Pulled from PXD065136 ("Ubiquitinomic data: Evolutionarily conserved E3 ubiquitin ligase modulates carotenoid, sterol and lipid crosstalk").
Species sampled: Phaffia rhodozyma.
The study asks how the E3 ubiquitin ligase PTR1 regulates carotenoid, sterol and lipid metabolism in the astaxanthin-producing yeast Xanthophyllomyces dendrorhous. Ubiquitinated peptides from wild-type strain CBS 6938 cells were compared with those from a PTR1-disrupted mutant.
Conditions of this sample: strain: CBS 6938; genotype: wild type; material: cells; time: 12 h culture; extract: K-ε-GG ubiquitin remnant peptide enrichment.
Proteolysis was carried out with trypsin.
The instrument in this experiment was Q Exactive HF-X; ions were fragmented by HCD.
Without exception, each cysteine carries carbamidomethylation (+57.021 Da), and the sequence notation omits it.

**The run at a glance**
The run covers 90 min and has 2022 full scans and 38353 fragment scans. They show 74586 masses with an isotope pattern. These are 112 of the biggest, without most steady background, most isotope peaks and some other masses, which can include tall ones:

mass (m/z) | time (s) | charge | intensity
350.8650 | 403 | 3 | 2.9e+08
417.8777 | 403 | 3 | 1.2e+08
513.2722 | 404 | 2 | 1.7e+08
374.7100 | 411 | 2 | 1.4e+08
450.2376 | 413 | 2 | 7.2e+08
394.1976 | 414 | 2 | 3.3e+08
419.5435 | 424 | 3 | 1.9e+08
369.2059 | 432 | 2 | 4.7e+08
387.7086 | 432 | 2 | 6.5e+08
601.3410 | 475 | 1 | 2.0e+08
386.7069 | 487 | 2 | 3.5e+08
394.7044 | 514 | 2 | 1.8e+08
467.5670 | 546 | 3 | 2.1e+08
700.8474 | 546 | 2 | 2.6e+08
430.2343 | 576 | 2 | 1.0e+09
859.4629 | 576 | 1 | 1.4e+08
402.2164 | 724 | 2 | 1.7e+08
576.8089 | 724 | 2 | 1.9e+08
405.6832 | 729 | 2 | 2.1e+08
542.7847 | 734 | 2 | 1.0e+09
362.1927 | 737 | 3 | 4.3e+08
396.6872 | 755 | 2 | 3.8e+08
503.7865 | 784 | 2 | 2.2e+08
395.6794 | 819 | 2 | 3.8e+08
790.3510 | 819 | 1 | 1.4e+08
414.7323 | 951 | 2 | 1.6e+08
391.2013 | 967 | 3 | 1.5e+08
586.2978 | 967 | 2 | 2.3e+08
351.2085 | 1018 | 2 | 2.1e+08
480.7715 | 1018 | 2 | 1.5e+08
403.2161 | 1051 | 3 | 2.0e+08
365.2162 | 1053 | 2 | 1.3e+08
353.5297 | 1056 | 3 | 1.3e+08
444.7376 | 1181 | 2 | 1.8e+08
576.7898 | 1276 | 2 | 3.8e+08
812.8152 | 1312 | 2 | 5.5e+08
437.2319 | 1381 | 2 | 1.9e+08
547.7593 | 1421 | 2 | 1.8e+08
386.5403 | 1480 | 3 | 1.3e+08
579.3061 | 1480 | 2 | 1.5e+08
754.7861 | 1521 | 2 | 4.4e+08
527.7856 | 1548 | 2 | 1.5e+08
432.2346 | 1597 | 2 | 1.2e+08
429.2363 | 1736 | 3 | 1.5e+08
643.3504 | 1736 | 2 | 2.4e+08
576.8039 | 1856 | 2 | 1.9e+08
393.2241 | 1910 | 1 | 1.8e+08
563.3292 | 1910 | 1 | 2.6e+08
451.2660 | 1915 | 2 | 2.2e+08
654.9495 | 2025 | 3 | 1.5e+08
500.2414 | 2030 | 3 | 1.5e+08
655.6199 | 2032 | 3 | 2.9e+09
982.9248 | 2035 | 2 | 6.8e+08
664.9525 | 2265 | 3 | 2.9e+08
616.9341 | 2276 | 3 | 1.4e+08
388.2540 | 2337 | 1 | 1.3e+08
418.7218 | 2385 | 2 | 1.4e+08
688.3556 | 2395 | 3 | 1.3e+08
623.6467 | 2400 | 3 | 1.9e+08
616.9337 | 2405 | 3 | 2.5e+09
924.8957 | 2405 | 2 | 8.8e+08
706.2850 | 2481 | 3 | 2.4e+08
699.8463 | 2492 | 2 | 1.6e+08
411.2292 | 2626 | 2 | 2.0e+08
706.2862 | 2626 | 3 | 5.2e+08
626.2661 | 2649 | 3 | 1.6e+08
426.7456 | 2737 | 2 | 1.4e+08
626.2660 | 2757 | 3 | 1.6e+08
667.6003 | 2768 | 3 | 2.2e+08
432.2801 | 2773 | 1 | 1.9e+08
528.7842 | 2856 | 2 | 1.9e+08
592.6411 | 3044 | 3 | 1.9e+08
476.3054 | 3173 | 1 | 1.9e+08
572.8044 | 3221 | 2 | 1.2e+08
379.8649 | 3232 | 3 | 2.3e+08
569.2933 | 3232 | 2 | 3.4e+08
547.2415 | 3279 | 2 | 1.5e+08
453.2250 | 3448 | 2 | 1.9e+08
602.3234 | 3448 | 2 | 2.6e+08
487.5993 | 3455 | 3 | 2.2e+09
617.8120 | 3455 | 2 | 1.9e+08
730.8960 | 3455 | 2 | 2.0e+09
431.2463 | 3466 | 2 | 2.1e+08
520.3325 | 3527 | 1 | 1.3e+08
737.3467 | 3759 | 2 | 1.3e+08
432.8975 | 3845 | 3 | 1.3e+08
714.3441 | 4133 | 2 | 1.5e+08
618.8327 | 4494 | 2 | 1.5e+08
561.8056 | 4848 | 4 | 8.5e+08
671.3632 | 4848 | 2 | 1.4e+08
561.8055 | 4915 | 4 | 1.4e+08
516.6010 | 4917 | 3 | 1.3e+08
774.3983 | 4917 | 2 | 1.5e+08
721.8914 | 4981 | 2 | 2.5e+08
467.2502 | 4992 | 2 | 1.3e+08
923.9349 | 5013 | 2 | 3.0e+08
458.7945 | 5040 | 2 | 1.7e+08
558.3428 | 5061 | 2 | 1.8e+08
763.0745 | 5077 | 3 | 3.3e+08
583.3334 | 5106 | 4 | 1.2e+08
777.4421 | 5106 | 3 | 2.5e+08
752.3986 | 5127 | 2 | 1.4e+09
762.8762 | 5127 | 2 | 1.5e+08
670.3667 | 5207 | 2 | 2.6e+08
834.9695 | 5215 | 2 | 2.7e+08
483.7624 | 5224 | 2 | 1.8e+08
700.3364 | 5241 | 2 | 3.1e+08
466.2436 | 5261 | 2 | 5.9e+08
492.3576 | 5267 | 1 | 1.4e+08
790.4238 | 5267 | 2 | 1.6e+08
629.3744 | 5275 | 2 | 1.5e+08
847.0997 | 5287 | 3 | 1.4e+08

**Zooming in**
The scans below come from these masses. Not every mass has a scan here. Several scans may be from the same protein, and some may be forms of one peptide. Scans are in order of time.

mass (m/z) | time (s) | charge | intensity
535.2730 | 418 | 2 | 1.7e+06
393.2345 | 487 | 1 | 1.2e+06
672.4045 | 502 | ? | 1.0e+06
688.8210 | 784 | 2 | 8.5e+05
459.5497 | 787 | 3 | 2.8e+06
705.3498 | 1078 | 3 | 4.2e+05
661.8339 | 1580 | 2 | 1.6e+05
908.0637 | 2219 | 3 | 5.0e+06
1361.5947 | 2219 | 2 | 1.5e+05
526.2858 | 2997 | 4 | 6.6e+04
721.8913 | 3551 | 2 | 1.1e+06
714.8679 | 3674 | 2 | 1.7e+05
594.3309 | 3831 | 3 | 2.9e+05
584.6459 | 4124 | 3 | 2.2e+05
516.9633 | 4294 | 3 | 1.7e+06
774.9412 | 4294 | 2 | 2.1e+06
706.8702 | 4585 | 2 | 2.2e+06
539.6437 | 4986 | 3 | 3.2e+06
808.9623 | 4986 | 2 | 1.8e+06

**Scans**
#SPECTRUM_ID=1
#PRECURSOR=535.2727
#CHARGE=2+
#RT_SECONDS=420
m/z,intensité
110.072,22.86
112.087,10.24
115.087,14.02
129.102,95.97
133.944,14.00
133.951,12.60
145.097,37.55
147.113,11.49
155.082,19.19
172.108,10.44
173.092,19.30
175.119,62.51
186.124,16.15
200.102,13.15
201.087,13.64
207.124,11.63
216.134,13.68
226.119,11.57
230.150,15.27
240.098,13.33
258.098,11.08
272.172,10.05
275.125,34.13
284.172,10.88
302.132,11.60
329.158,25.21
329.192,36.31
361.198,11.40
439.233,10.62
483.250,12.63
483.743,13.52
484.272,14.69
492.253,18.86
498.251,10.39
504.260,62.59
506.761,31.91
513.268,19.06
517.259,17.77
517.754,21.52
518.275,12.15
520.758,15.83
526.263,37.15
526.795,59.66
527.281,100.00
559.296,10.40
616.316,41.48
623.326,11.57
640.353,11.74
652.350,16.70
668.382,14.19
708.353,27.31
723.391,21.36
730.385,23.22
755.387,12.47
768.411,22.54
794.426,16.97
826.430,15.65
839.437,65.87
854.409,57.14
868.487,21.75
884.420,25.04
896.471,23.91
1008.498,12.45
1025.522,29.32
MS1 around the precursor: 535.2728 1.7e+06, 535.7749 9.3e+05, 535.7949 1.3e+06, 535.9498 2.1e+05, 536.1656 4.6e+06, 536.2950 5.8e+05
Explained peaks:
- y1-18, 129.10
- precursor-18^2, 526.26
- y7, 723.39
- y8, 794.43
- y6, 652.35
- y2-18, 230.15
- y10-17^2, 483.25
- y1, 147.11
- y9-18^2, 439.23
Assignment: SSTAATTTTTK
Assignment confidence: moderate
Alternatives: none
Source protein: non-specific serine/threonine protein kinase (A0A0F7SKB4, Phaffia rhodozyma), if the peptide is right

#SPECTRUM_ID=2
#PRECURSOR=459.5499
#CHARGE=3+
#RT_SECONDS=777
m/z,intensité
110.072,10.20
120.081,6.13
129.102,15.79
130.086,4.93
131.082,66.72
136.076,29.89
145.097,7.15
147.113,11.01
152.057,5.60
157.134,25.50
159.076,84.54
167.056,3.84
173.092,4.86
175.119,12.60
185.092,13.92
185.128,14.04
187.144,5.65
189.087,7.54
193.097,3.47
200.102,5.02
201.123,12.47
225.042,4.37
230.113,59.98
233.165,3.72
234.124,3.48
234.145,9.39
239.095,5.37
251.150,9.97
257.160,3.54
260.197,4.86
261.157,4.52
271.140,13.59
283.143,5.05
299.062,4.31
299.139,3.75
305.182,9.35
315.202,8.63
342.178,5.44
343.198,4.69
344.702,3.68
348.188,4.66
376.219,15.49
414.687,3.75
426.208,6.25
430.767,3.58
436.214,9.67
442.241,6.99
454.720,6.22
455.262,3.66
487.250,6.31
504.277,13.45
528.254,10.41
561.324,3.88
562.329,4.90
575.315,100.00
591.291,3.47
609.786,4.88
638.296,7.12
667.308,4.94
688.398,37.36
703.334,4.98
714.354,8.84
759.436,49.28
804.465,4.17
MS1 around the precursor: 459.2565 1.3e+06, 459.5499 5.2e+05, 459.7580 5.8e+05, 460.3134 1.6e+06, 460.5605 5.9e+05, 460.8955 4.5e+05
Explained peaks:
- b2, 159.08
- y2^2, 131.08
- internal-SAA, 230.11
- imm Y, 136.08
- y1-18, 129.10
- y1, 147.11
- y10^2, 528.25
- imm H, 110.07
- y7, 714.35
- y12^2, 638.30
- y8^2, 426.21
- y9^2, 454.72
- imm F, 120.08
- y1-17, 130.09
- y11^2, 609.79
- y3, 348.19
- y2, 261.16
- y4-18^2, 234.12
Assignment: TGYFGHSAAHSNK
Assignment confidence: very high
Alternatives: none
Source protein: non-specific serine/threonine protein kinase (A0A0F7SKB4, Phaffia rhodozyma)

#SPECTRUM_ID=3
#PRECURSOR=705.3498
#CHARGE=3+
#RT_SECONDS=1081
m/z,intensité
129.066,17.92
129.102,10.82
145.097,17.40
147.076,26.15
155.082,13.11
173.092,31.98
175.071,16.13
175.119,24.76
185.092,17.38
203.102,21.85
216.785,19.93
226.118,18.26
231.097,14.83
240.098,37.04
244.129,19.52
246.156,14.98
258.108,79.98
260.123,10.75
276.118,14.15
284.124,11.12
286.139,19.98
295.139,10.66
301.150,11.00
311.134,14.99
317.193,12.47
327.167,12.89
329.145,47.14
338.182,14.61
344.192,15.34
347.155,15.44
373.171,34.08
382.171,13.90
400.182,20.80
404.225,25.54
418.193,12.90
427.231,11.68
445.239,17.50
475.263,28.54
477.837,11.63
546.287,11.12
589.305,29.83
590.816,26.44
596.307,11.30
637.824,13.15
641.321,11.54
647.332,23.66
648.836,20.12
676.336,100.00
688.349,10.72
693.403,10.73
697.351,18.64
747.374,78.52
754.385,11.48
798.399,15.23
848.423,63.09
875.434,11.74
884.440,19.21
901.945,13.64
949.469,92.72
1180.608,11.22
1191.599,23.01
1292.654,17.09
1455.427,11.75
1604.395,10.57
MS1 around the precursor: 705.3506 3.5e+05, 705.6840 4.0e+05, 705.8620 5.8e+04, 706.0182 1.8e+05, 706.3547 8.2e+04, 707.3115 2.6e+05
Explained peaks:
- y7, 676.34
- y10, 949.47
- b3-18, 258.11
- y8, 747.37
- y9, 848.42
- b4-18, 329.15
- internal-TA, 173.09
- y6, 589.31
- y5, 475.26
- a2, 147.08
- y4, 404.23
- y1, 175.12
- y11, 1191.60
- internal-TT, 203.10
- b5-18, 400.18
- internal-TAA, 244.13
- y17^2, 884.44
- y13^2, 697.35
- internal-TAA-18, 226.12
- internal-TTK[+114.0429], 445.24
- internal-TA-28, 145.10
- internal-TT-18, 185.09
- y12, 1292.65
- b2, 175.07
- b4, 347.16
- internal-TK[+114.0429], 344.19
- y15^2, 798.40
- y2, 246.16
- b3, 276.12
- y12-18^2, 637.82
- internal-TA-18, 155.08
- b5, 418.19
- y3, 317.19
- y17-18^2, 875.43
- internal-TTK[+114.0429]-18, 427.23
- y11^2, 596.31
- internal-TTTK[+114.0429], 546.29
- internal-ASAA, 301.15
- internal-STA, 260.12
- y13-18^2, 688.35
Assignment: SSTAATTTTTK[+114.0429]TTASNASAAR
Assignment confidence: very high
Alternatives: none
Source protein: non-specific serine/threonine protein kinase (A0A0F7SKB4, Phaffia rhodozyma)

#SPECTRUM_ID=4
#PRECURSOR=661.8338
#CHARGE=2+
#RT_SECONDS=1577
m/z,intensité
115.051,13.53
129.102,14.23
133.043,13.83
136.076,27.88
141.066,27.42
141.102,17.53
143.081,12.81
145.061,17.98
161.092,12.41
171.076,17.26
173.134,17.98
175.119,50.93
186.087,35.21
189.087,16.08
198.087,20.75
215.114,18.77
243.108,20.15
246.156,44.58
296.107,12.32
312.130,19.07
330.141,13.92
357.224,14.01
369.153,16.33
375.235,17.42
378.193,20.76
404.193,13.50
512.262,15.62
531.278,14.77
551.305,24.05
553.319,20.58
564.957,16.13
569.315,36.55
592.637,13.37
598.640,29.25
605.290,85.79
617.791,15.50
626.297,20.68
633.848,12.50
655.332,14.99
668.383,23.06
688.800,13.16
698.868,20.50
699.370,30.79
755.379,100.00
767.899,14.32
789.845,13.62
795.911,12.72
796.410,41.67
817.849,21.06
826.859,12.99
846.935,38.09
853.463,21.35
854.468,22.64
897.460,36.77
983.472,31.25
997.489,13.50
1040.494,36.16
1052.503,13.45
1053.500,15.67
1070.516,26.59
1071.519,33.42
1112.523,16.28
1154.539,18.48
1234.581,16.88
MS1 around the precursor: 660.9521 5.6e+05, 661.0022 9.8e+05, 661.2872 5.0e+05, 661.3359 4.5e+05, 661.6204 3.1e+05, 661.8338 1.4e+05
Explained peaks:
- y10^2, 605.29
- imm Y, 136.08
- y9, 1112.52
- y8, 997.49
Assignment: LPDAKTDASYK[+114.0429]
Assignment confidence: low
Alternatives: LPDAK[+114.0429]TDASYK [very low]
The site of the modification is ambiguous.
Source protein: non-specific serine/threonine protein kinase (A0A0F7SKB4, Phaffia rhodozyma)
Looks chimeric with: APNGPMPGGPQGSR (2+, m/z 661.82): y1 175.12, y8 755.38, y10 983.47, y11 1040.49, y12 1154.54

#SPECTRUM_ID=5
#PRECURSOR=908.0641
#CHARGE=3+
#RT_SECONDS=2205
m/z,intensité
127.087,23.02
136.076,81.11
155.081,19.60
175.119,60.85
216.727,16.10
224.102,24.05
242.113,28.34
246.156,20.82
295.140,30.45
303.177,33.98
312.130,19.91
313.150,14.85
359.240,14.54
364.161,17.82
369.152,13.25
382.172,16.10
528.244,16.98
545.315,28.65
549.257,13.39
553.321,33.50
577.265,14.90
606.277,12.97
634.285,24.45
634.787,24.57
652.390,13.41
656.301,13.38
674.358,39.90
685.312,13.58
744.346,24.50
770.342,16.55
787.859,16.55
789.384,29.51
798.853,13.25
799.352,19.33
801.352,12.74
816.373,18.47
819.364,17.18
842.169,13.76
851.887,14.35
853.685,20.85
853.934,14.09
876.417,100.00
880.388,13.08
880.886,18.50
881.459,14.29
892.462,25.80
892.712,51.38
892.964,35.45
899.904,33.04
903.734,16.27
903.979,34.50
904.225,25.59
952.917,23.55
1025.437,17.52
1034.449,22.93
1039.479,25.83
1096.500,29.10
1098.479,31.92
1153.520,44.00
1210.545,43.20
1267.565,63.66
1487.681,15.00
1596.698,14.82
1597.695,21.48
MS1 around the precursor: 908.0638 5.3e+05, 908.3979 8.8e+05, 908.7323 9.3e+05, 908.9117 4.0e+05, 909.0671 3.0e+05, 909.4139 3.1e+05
Explained peaks:
- y6, 876.42
- imm Y, 136.08
- y11, 1267.57
- y1, 175.12
- y9, 1153.52
- y10, 1210.55
- y4, 674.36
- y2, 303.18
- b4-18, 295.14
- y5, 789.38
- y8, 1096.50
- y3, 545.32
- b3, 242.11
- y7, 1039.48
- y11^2 13C, 634.79
- y11^2, 634.29
- b3-18, 224.10
- a2, 127.09
- y16 13C, 1597.70
- b2, 155.08
- y16^2 13C, 799.35
- y17^2 13C, 880.89
- y20-17^2, 1025.44
- b9, 819.36
- b6, 528.24
- y15^2, 770.34
- b5-18, 382.17
- y9^2, 577.27
- b4, 313.15
- y16, 1596.70
- b8, 656.30
- y16^2, 798.85
- y17^2, 880.39
- b9-18, 801.35
Assignment: GPSASQGAYGSYGGGGTGGGGYSDEK[+114.0429]QR
Assignment confidence: very high
Alternatives: none
Source protein: Vesicular-fusion protein SEC18 (A0A0F7SI54, Phaffia rhodozyma)

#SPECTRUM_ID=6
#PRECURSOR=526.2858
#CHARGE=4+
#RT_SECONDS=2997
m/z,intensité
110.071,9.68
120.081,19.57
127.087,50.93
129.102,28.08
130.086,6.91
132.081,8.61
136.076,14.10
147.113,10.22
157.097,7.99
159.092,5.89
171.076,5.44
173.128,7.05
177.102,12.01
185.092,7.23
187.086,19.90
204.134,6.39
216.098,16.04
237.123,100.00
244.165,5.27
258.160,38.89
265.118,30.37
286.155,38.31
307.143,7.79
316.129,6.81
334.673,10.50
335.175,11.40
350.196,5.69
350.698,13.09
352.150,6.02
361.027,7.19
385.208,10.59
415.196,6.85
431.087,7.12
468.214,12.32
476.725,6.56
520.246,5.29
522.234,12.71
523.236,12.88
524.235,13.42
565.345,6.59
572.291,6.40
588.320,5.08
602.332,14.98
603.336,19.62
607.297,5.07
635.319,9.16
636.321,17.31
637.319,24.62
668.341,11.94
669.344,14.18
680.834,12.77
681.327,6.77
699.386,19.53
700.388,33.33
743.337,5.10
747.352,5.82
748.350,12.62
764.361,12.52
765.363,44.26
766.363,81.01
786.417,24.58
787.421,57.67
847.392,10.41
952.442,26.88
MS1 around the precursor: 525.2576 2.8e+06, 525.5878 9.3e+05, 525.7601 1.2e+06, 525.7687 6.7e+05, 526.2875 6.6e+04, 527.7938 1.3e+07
Explained peaks: no ion series assigned
Assignment: unidentified

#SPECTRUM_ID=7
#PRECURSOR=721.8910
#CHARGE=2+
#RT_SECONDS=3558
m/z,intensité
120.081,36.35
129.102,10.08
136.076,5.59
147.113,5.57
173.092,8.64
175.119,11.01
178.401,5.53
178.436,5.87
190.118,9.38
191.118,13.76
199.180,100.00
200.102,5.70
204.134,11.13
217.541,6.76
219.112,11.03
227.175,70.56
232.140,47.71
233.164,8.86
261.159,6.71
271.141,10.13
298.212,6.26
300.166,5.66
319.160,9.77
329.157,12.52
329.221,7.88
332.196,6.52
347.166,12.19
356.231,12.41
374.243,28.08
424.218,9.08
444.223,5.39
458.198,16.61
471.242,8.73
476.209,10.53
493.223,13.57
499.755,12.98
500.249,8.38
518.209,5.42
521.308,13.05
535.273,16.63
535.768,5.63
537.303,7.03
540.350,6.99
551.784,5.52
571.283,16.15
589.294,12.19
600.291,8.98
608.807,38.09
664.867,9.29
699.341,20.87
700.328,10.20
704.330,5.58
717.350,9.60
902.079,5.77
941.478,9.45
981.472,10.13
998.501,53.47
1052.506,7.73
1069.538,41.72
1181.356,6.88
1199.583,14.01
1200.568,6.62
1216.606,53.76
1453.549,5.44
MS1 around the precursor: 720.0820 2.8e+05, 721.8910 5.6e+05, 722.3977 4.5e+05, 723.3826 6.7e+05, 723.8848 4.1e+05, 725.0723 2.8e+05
Explained peaks: no ion series assigned
Assignment: no reliable match

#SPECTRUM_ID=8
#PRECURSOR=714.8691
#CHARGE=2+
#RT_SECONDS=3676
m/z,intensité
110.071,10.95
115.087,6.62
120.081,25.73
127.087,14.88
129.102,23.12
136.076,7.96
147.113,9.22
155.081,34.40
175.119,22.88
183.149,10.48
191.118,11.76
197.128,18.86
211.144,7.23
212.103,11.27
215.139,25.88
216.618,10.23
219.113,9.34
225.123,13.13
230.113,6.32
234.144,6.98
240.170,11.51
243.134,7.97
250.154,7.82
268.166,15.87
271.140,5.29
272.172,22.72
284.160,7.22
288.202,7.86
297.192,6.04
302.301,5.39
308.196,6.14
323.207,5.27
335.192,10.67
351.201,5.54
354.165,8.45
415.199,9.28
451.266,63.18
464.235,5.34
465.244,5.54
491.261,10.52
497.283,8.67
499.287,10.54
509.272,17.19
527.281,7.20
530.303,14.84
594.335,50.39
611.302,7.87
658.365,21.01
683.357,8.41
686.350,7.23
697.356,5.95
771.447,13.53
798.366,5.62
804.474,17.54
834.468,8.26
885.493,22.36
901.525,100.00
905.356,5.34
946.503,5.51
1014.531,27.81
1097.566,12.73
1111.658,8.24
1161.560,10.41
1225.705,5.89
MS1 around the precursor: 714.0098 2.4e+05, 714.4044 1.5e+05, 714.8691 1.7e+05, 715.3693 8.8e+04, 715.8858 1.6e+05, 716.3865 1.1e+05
Explained peaks:
- b2, 155.08
- y8, 1014.53
- y1, 175.12
- y7, 885.49
- y5, 658.37
- b3, 268.17
- a2, 127.09
- y4, 530.30
- y6, 771.45
- y9-64, 1097.57
- a3, 240.17
- y9, 1161.56
- b4, 415.20
- y2, 288.20
- b3-18, 250.15
- y11^2, 686.35
- b4-64, 351.20
Assignment: GPLM[+15.9949]ENLQNQLR
Assignment confidence: very high
Alternatives: none
Source protein: 60s ribosomal protein l10 (A0A0F7SYR7, Phaffia rhodozyma)
Looks chimeric with: TTGGPLPPLPPPQR (2+, m/z 714.41): y4 497.28, b6 527.28, y5 594.34, y7 804.47, b9 834.47, y8 901.53, y10 1111.66, y12 1225.71

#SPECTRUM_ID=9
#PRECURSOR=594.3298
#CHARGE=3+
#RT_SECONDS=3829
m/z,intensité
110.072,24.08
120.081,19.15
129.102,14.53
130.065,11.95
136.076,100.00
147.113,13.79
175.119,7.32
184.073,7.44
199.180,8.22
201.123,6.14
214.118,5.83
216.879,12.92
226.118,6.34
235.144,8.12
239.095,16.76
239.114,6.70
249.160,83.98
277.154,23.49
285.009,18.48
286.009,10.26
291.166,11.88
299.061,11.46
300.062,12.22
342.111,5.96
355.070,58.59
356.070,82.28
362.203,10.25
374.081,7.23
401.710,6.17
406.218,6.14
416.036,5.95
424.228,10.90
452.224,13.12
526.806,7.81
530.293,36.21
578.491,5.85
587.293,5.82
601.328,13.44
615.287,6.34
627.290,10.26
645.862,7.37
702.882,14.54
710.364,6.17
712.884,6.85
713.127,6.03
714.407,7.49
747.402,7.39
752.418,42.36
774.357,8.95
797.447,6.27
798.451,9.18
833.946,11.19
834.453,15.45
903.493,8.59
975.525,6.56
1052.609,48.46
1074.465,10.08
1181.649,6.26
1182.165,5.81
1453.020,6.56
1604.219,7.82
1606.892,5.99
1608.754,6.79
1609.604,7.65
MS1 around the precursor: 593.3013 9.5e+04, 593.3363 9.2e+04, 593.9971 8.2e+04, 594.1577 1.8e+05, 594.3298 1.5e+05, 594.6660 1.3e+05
Explained peaks:
- imm Y, 136.08
- a2, 249.16
- y11, 1052.61
- y15^2, 752.42
- y6, 530.29
- imm H, 110.07
- b2, 277.15
- y16^2 13C, 834.45
- y14^2, 702.88
- y1-18, 129.10
- y1, 147.11
- y7, 601.33
- internal-VNTH, 452.22
- y3, 291.17
- y16^2, 833.95
- y4, 362.20
- y11^2, 526.81
- y8, 714.41
- y13^2, 645.86
- internal-TH, 239.11
- internal-PQ, 226.12
- b6-18, 710.36
- internal-VN, 214.12
Assignment: LYVNTHPQLLAPAAGSK as its M+1 isotope
Assignment confidence: very high
Alternatives: none
Source protein: non-specific serine/threonine protein kinase (A0A0F7SKB4, Phaffia rhodozyma)

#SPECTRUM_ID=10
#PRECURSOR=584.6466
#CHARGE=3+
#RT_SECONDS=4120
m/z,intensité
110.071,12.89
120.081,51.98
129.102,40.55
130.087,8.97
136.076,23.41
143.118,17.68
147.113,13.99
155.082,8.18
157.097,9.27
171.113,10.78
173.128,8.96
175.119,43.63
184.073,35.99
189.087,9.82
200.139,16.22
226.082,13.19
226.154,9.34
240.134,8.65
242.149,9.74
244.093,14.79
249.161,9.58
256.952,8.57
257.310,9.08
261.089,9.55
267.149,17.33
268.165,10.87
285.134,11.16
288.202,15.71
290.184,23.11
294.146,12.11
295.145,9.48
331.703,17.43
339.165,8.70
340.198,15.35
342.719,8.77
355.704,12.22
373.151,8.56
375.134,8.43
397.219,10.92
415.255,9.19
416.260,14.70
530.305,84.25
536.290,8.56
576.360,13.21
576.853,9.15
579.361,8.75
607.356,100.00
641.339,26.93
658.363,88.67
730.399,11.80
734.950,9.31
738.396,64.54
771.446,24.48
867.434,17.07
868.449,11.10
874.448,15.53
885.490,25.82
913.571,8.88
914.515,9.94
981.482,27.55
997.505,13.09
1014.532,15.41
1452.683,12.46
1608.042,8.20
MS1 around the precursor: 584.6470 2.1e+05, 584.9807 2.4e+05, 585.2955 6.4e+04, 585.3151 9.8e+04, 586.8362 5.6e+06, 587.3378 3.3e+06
Relative to scan 8, this peptide measures about 323.19 Da heavier. Shared peaks include scan 8's y1, y2, y4, y5, y6, y7 and y8. Moved by the same mass: that scan's b4 to 738.40 (b6 here).
Explained peaks:
- b5, 607.36
- y5, 658.36
- y4, 530.31
- b6, 738.40
- y1, 175.12
- b8, 981.48
- y5-17, 641.34
- y7, 885.49
- y6, 771.45
- b7, 867.43
- y2, 288.20
- y8, 1014.53
- b2, 340.20
- internal-EN, 244.09
- y3, 416.26
- internal-EN-18, 226.08
- y8-17, 997.51
- b3, 397.22
- internal-GPL, 268.17
- internal-LQ, 242.15
- internal-ME, 261.09
- a5, 579.36
- internal-MEN, 375.13
- internal-GP, 155.08
Assignment: PK[+114.0429]GPLMENLQNQLR
Assignment confidence: very high
Alternatives: none
Source protein: 60s ribosomal protein l10 (A0A0F7SYR7, Phaffia rhodozyma)

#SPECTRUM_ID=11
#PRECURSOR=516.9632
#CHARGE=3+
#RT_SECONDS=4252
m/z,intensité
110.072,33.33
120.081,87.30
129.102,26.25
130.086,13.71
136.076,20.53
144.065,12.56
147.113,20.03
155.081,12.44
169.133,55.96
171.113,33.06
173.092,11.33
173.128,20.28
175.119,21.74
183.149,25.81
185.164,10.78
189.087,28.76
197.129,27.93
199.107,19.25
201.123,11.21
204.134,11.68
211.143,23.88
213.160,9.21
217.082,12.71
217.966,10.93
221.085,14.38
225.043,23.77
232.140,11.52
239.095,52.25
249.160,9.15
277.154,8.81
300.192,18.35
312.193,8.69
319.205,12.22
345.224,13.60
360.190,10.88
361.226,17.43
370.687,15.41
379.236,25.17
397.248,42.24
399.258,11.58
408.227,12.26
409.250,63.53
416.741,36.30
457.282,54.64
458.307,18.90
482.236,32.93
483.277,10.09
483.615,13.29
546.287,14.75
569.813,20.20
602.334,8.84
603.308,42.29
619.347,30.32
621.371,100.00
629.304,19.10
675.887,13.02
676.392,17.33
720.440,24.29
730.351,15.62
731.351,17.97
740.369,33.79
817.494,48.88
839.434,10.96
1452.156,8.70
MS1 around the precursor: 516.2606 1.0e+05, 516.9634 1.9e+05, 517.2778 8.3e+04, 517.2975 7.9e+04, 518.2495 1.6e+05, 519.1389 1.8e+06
Explained peaks:
- y7, 603.31
- y8, 740.37
- imm H, 110.07
- a2, 171.11
- y13^2, 619.35
- y1-18, 129.10
- y12^2, 569.81
- y1, 147.11
- b2, 199.11
- internal-LVS, 300.19
- y14^2 13C, 676.39
- y8^2, 370.69
- y6, 546.29
- y1-17, 130.09
- y15^3 13C, 483.62
- y14^2, 675.89
- y2, 204.13
- internal-LVSV, 399.26
- y9, 839.43
- y4-18, 360.19
- y15^3, 483.28
- b3, 312.19
Assignment: TPLVSVLVHGPASSGK
Assignment confidence: very high
Alternatives: none
Source protein: Vesicular-fusion protein SEC18 (A0A0F7SI54, Phaffia rhodozyma)
Looks chimeric with: DTPVYLLGR (2+, m/z 517.29): y1 175.12, b2 217.08, y2 232.14, y3 345.22, y4 458.31, y5 621.37, y6 720.44, y7 817.49

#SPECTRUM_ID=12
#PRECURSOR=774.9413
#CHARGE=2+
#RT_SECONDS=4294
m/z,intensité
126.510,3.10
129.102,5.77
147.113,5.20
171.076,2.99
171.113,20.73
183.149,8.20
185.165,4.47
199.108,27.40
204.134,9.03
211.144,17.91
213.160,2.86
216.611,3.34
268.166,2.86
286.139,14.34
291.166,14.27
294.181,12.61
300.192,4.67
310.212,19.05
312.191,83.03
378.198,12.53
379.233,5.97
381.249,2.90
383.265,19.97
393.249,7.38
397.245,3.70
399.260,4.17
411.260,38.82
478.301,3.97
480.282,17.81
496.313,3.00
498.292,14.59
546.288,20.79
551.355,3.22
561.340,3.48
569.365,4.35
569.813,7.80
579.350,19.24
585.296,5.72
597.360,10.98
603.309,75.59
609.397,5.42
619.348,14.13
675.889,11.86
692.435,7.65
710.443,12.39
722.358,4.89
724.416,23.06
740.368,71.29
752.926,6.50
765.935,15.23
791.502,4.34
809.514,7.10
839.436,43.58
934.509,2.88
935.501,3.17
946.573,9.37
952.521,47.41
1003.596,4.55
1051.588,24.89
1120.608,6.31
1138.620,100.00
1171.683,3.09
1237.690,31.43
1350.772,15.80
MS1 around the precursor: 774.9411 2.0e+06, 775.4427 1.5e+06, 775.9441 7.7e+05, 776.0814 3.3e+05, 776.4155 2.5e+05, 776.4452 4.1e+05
The same neutral mass as scan 11, in a different charge state. Recurring here: that scan's y2, y6, y7, y8, y9, y12^2, y13^2 and y14^2.
Explained peaks:
- y12, 1138.62
- b3, 312.19
- y7, 603.31
- y8, 740.37
- y10, 952.52
- y9, 839.44
- b4, 411.26
- y13, 1237.69
- b2, 199.11
- y11, 1051.59
- y15^2, 724.42
- y6, 546.29
- a2, 171.11
- a4, 383.27
- b6-18, 579.35
- internal-PLV, 310.21
- internal-PL, 211.14
- b5-18, 480.28
- y14, 1350.77
- precursor-18^2, 765.94
- b5, 498.29
- y3, 291.17
- y13^2, 619.35
- b3-18, 294.18
- y4, 378.20
- b7, 710.44
- y14^2, 675.89
- b6, 597.36
- b9, 946.57
- y2, 204.13
- internal-PL-28, 183.15
- y12^2, 569.81
- b7-18, 692.44
- b4-18, 393.25
- b8, 809.51
- y12-18, 1120.61
- y1-18, 129.10
- y7-18, 585.30
- internal-PLVSVL, 609.40
- y1, 147.11
- y8-18, 722.36
- internal-LVS, 300.19
- b10, 1003.60
- internal-LV-28, 185.17
- a6, 569.37
- b8-18, 791.50
- internal-LVSV, 399.26
- internal-PLVS, 397.25
- y10-17, 935.50
- b12, 1171.68
- internal-PLVSV, 496.31
- y10-18, 934.51
- internal-LV, 213.16
Assignment: TPLVSVLVHGPASSGK
Assignment confidence: very high
Alternatives: none
Source protein: Vesicular-fusion protein SEC18 (A0A0F7SI54, Phaffia rhodozyma)

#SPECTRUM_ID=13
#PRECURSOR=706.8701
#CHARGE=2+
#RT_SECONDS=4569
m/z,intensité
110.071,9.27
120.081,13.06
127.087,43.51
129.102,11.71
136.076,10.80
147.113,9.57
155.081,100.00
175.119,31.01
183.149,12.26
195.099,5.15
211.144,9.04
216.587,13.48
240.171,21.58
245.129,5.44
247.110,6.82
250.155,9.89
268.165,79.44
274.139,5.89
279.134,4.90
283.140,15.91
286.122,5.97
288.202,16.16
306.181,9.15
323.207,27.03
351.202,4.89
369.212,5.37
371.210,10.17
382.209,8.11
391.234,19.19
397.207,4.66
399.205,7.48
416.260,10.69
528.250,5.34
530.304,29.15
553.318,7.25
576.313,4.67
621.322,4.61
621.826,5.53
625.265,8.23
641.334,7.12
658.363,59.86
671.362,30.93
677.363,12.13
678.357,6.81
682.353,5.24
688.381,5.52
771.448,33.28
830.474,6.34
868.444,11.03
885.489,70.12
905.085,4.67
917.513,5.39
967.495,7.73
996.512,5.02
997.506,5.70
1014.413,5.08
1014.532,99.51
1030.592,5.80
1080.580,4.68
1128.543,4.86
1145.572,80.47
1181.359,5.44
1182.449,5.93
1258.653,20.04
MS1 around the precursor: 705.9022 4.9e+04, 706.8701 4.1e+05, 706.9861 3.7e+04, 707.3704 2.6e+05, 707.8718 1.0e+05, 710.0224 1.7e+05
Compared with scan 8, the neutral mass is about 16.00 Da lighter. The peaks in common include that scan's b3, y1, y2, y4, y5, y6, y7 and y8. Moved by the same mass, divided by the ion's charge: that scan's b4 to 399.21, y9 to 1145.57, y11^2 to 678.36.
Explained peaks:
- b2, 155.08
- y8, 1014.53
- y9, 1145.57
- b3, 268.17
- y7, 885.49
- y5, 658.36
- a2, 127.09
- y6, 771.45
- y1, 175.12
- y4, 530.30
- a3, 240.17
- y10, 1258.65
- y2, 288.20
- internal-PL-28, 183.15
- y3, 416.26
- a4, 371.21
- b3-18, 250.16
- internal-PL, 211.14
- b6-17, 625.27
- b4, 399.21
- y5-17, 641.33
- y11^2, 678.36
- y8-17, 997.51
- y10-17^2 13C, 621.83
- b5, 528.25
- y9-17, 1128.54
- y10-17^2, 621.32
Assignment: GPLMENLQNQLR
Assignment confidence: very high
Alternatives: none
Source protein: 60s ribosomal protein l10 (A0A0F7SYR7, Phaffia rhodozyma)

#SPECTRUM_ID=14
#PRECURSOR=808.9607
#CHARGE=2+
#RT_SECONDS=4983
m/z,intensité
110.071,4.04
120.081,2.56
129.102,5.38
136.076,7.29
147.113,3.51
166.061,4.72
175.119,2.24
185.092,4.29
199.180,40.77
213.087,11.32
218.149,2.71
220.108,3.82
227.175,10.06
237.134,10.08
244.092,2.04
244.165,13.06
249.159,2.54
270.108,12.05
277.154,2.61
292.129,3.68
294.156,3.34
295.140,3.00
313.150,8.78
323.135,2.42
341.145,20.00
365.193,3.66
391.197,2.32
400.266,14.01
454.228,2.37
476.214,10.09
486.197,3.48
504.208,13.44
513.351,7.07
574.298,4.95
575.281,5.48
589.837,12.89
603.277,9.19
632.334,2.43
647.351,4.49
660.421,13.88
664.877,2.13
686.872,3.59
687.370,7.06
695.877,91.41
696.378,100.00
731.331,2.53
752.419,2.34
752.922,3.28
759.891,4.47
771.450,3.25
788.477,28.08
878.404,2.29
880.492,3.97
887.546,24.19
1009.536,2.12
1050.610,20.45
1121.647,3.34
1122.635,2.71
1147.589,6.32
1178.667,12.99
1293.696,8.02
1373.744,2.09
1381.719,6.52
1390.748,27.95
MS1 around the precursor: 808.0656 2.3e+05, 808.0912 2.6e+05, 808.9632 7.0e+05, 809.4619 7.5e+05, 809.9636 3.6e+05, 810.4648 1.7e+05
Explained peaks:
- y12^2 13C, 696.38
- y12^2, 695.88
- a2, 199.18
- y6, 788.48
- y12, 1390.75
- y7, 887.55
- y8, 1050.61
- internal-PDGA, 341.15
- y3, 400.27
- y5, 660.42
- internal-PDGAY, 504.21
- y2, 244.17
- y10, 1178.67
- y10^2, 589.84
- internal-PDG, 270.11
- internal-PD, 213.09
- b2, 227.18
- internal-PDGAYV, 603.28
- y11, 1293.70
- imm Y, 136.08
- y4, 513.35
- y1-18, 129.10
- y11^2, 647.35
- internal-PD-28, 185.09
- internal-GAY, 292.13
- y12-18^2, 686.87
- y1, 147.11
- y9, 1121.65
- y13^2 13C, 752.92
- y6-17, 771.45
- imm F, 120.08
- y13^2, 752.42
- internal-YVQ, 391.20
- internal-DGA, 244.09
Assignment: LIPDGAYVQFIRPK
Assignment confidence: very high
Alternatives: none
Source protein: 60s ribosomal protein l10 (A0A0F7SYR7, Phaffia rhodozyma)

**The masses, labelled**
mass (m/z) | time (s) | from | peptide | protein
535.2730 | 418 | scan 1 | SSTAATTTTTK (uncertain) | non-specific serine/threonine protein kinase (A0A0F7SKB4), if the peptide is right
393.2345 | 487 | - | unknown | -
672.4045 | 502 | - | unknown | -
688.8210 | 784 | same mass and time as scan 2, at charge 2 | TGYFGHSAAHSNK | non-specific serine/threonine protein kinase (A0A0F7SKB4)
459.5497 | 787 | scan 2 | TGYFGHSAAHSNK | non-specific serine/threonine protein kinase (A0A0F7SKB4)
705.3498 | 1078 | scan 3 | SSTAATTTTTK[+114.0429]TTASNASAAR | non-specific serine/threonine protein kinase (A0A0F7SKB4)
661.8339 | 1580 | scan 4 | LPDAKTDASYK[+114.0429] (site uncertain) | non-specific serine/threonine protein kinase (A0A0F7SKB4)
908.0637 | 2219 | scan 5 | GPSASQGAYGSYGGGGTGGGGYSDEK[+114.0429]QR | Vesicular-fusion protein SEC18 (A0A0F7SI54)
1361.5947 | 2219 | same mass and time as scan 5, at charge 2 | GPSASQGAYGSYGGGGTGGGGYSDEK[+114.0429]QR | Vesicular-fusion protein SEC18 (A0A0F7SI54)
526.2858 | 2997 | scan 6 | unknown | -
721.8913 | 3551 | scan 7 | unknown | -
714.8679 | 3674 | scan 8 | GPLM[+15.9949]ENLQNQLR | 60s ribosomal protein l10 (A0A0F7SYR7)
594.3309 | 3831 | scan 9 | LYVNTHPQLLAPAAGSK as its M+1 isotope | non-specific serine/threonine protein kinase (A0A0F7SKB4)
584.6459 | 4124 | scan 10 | PK[+114.0429]GPLMENLQNQLR | 60s ribosomal protein l10 (A0A0F7SYR7)
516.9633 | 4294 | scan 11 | TPLVSVLVHGPASSGK | Vesicular-fusion protein SEC18 (A0A0F7SI54)
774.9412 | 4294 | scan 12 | TPLVSVLVHGPASSGK | Vesicular-fusion protein SEC18 (A0A0F7SI54)
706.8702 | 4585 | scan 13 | GPLMENLQNQLR | 60s ribosomal protein l10 (A0A0F7SYR7)
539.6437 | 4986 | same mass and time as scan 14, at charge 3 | LIPDGAYVQFIRPK | 60s ribosomal protein l10 (A0A0F7SYR7)
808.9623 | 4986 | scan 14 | LIPDGAYVQFIRPK | 60s ribosomal protein l10 (A0A0F7SYR7)

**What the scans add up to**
- Scans 2, 3, 4 and 9: 4 peptides of non-specific serine/threonine protein kinase (A0A0F7SKB4, Phaffia rhodozyma). These scans cover residues 175-187, 544-571 and 785-805 of its 924 residues. Scan 1 may belong here too.
- Scans 5, 11 and 12: 2 peptides of Vesicular-fusion protein SEC18 (A0A0F7SI54, Phaffia rhodozyma). These scans cover residues 36-63 and 589-604 of its 798 residues.
- Scans 8, 10, 13 and 14: 3 peptides of 60s ribosomal protein l10 (A0A0F7SYR7, Phaffia rhodozyma). These scans cover residues 190-215 of its 216 residues.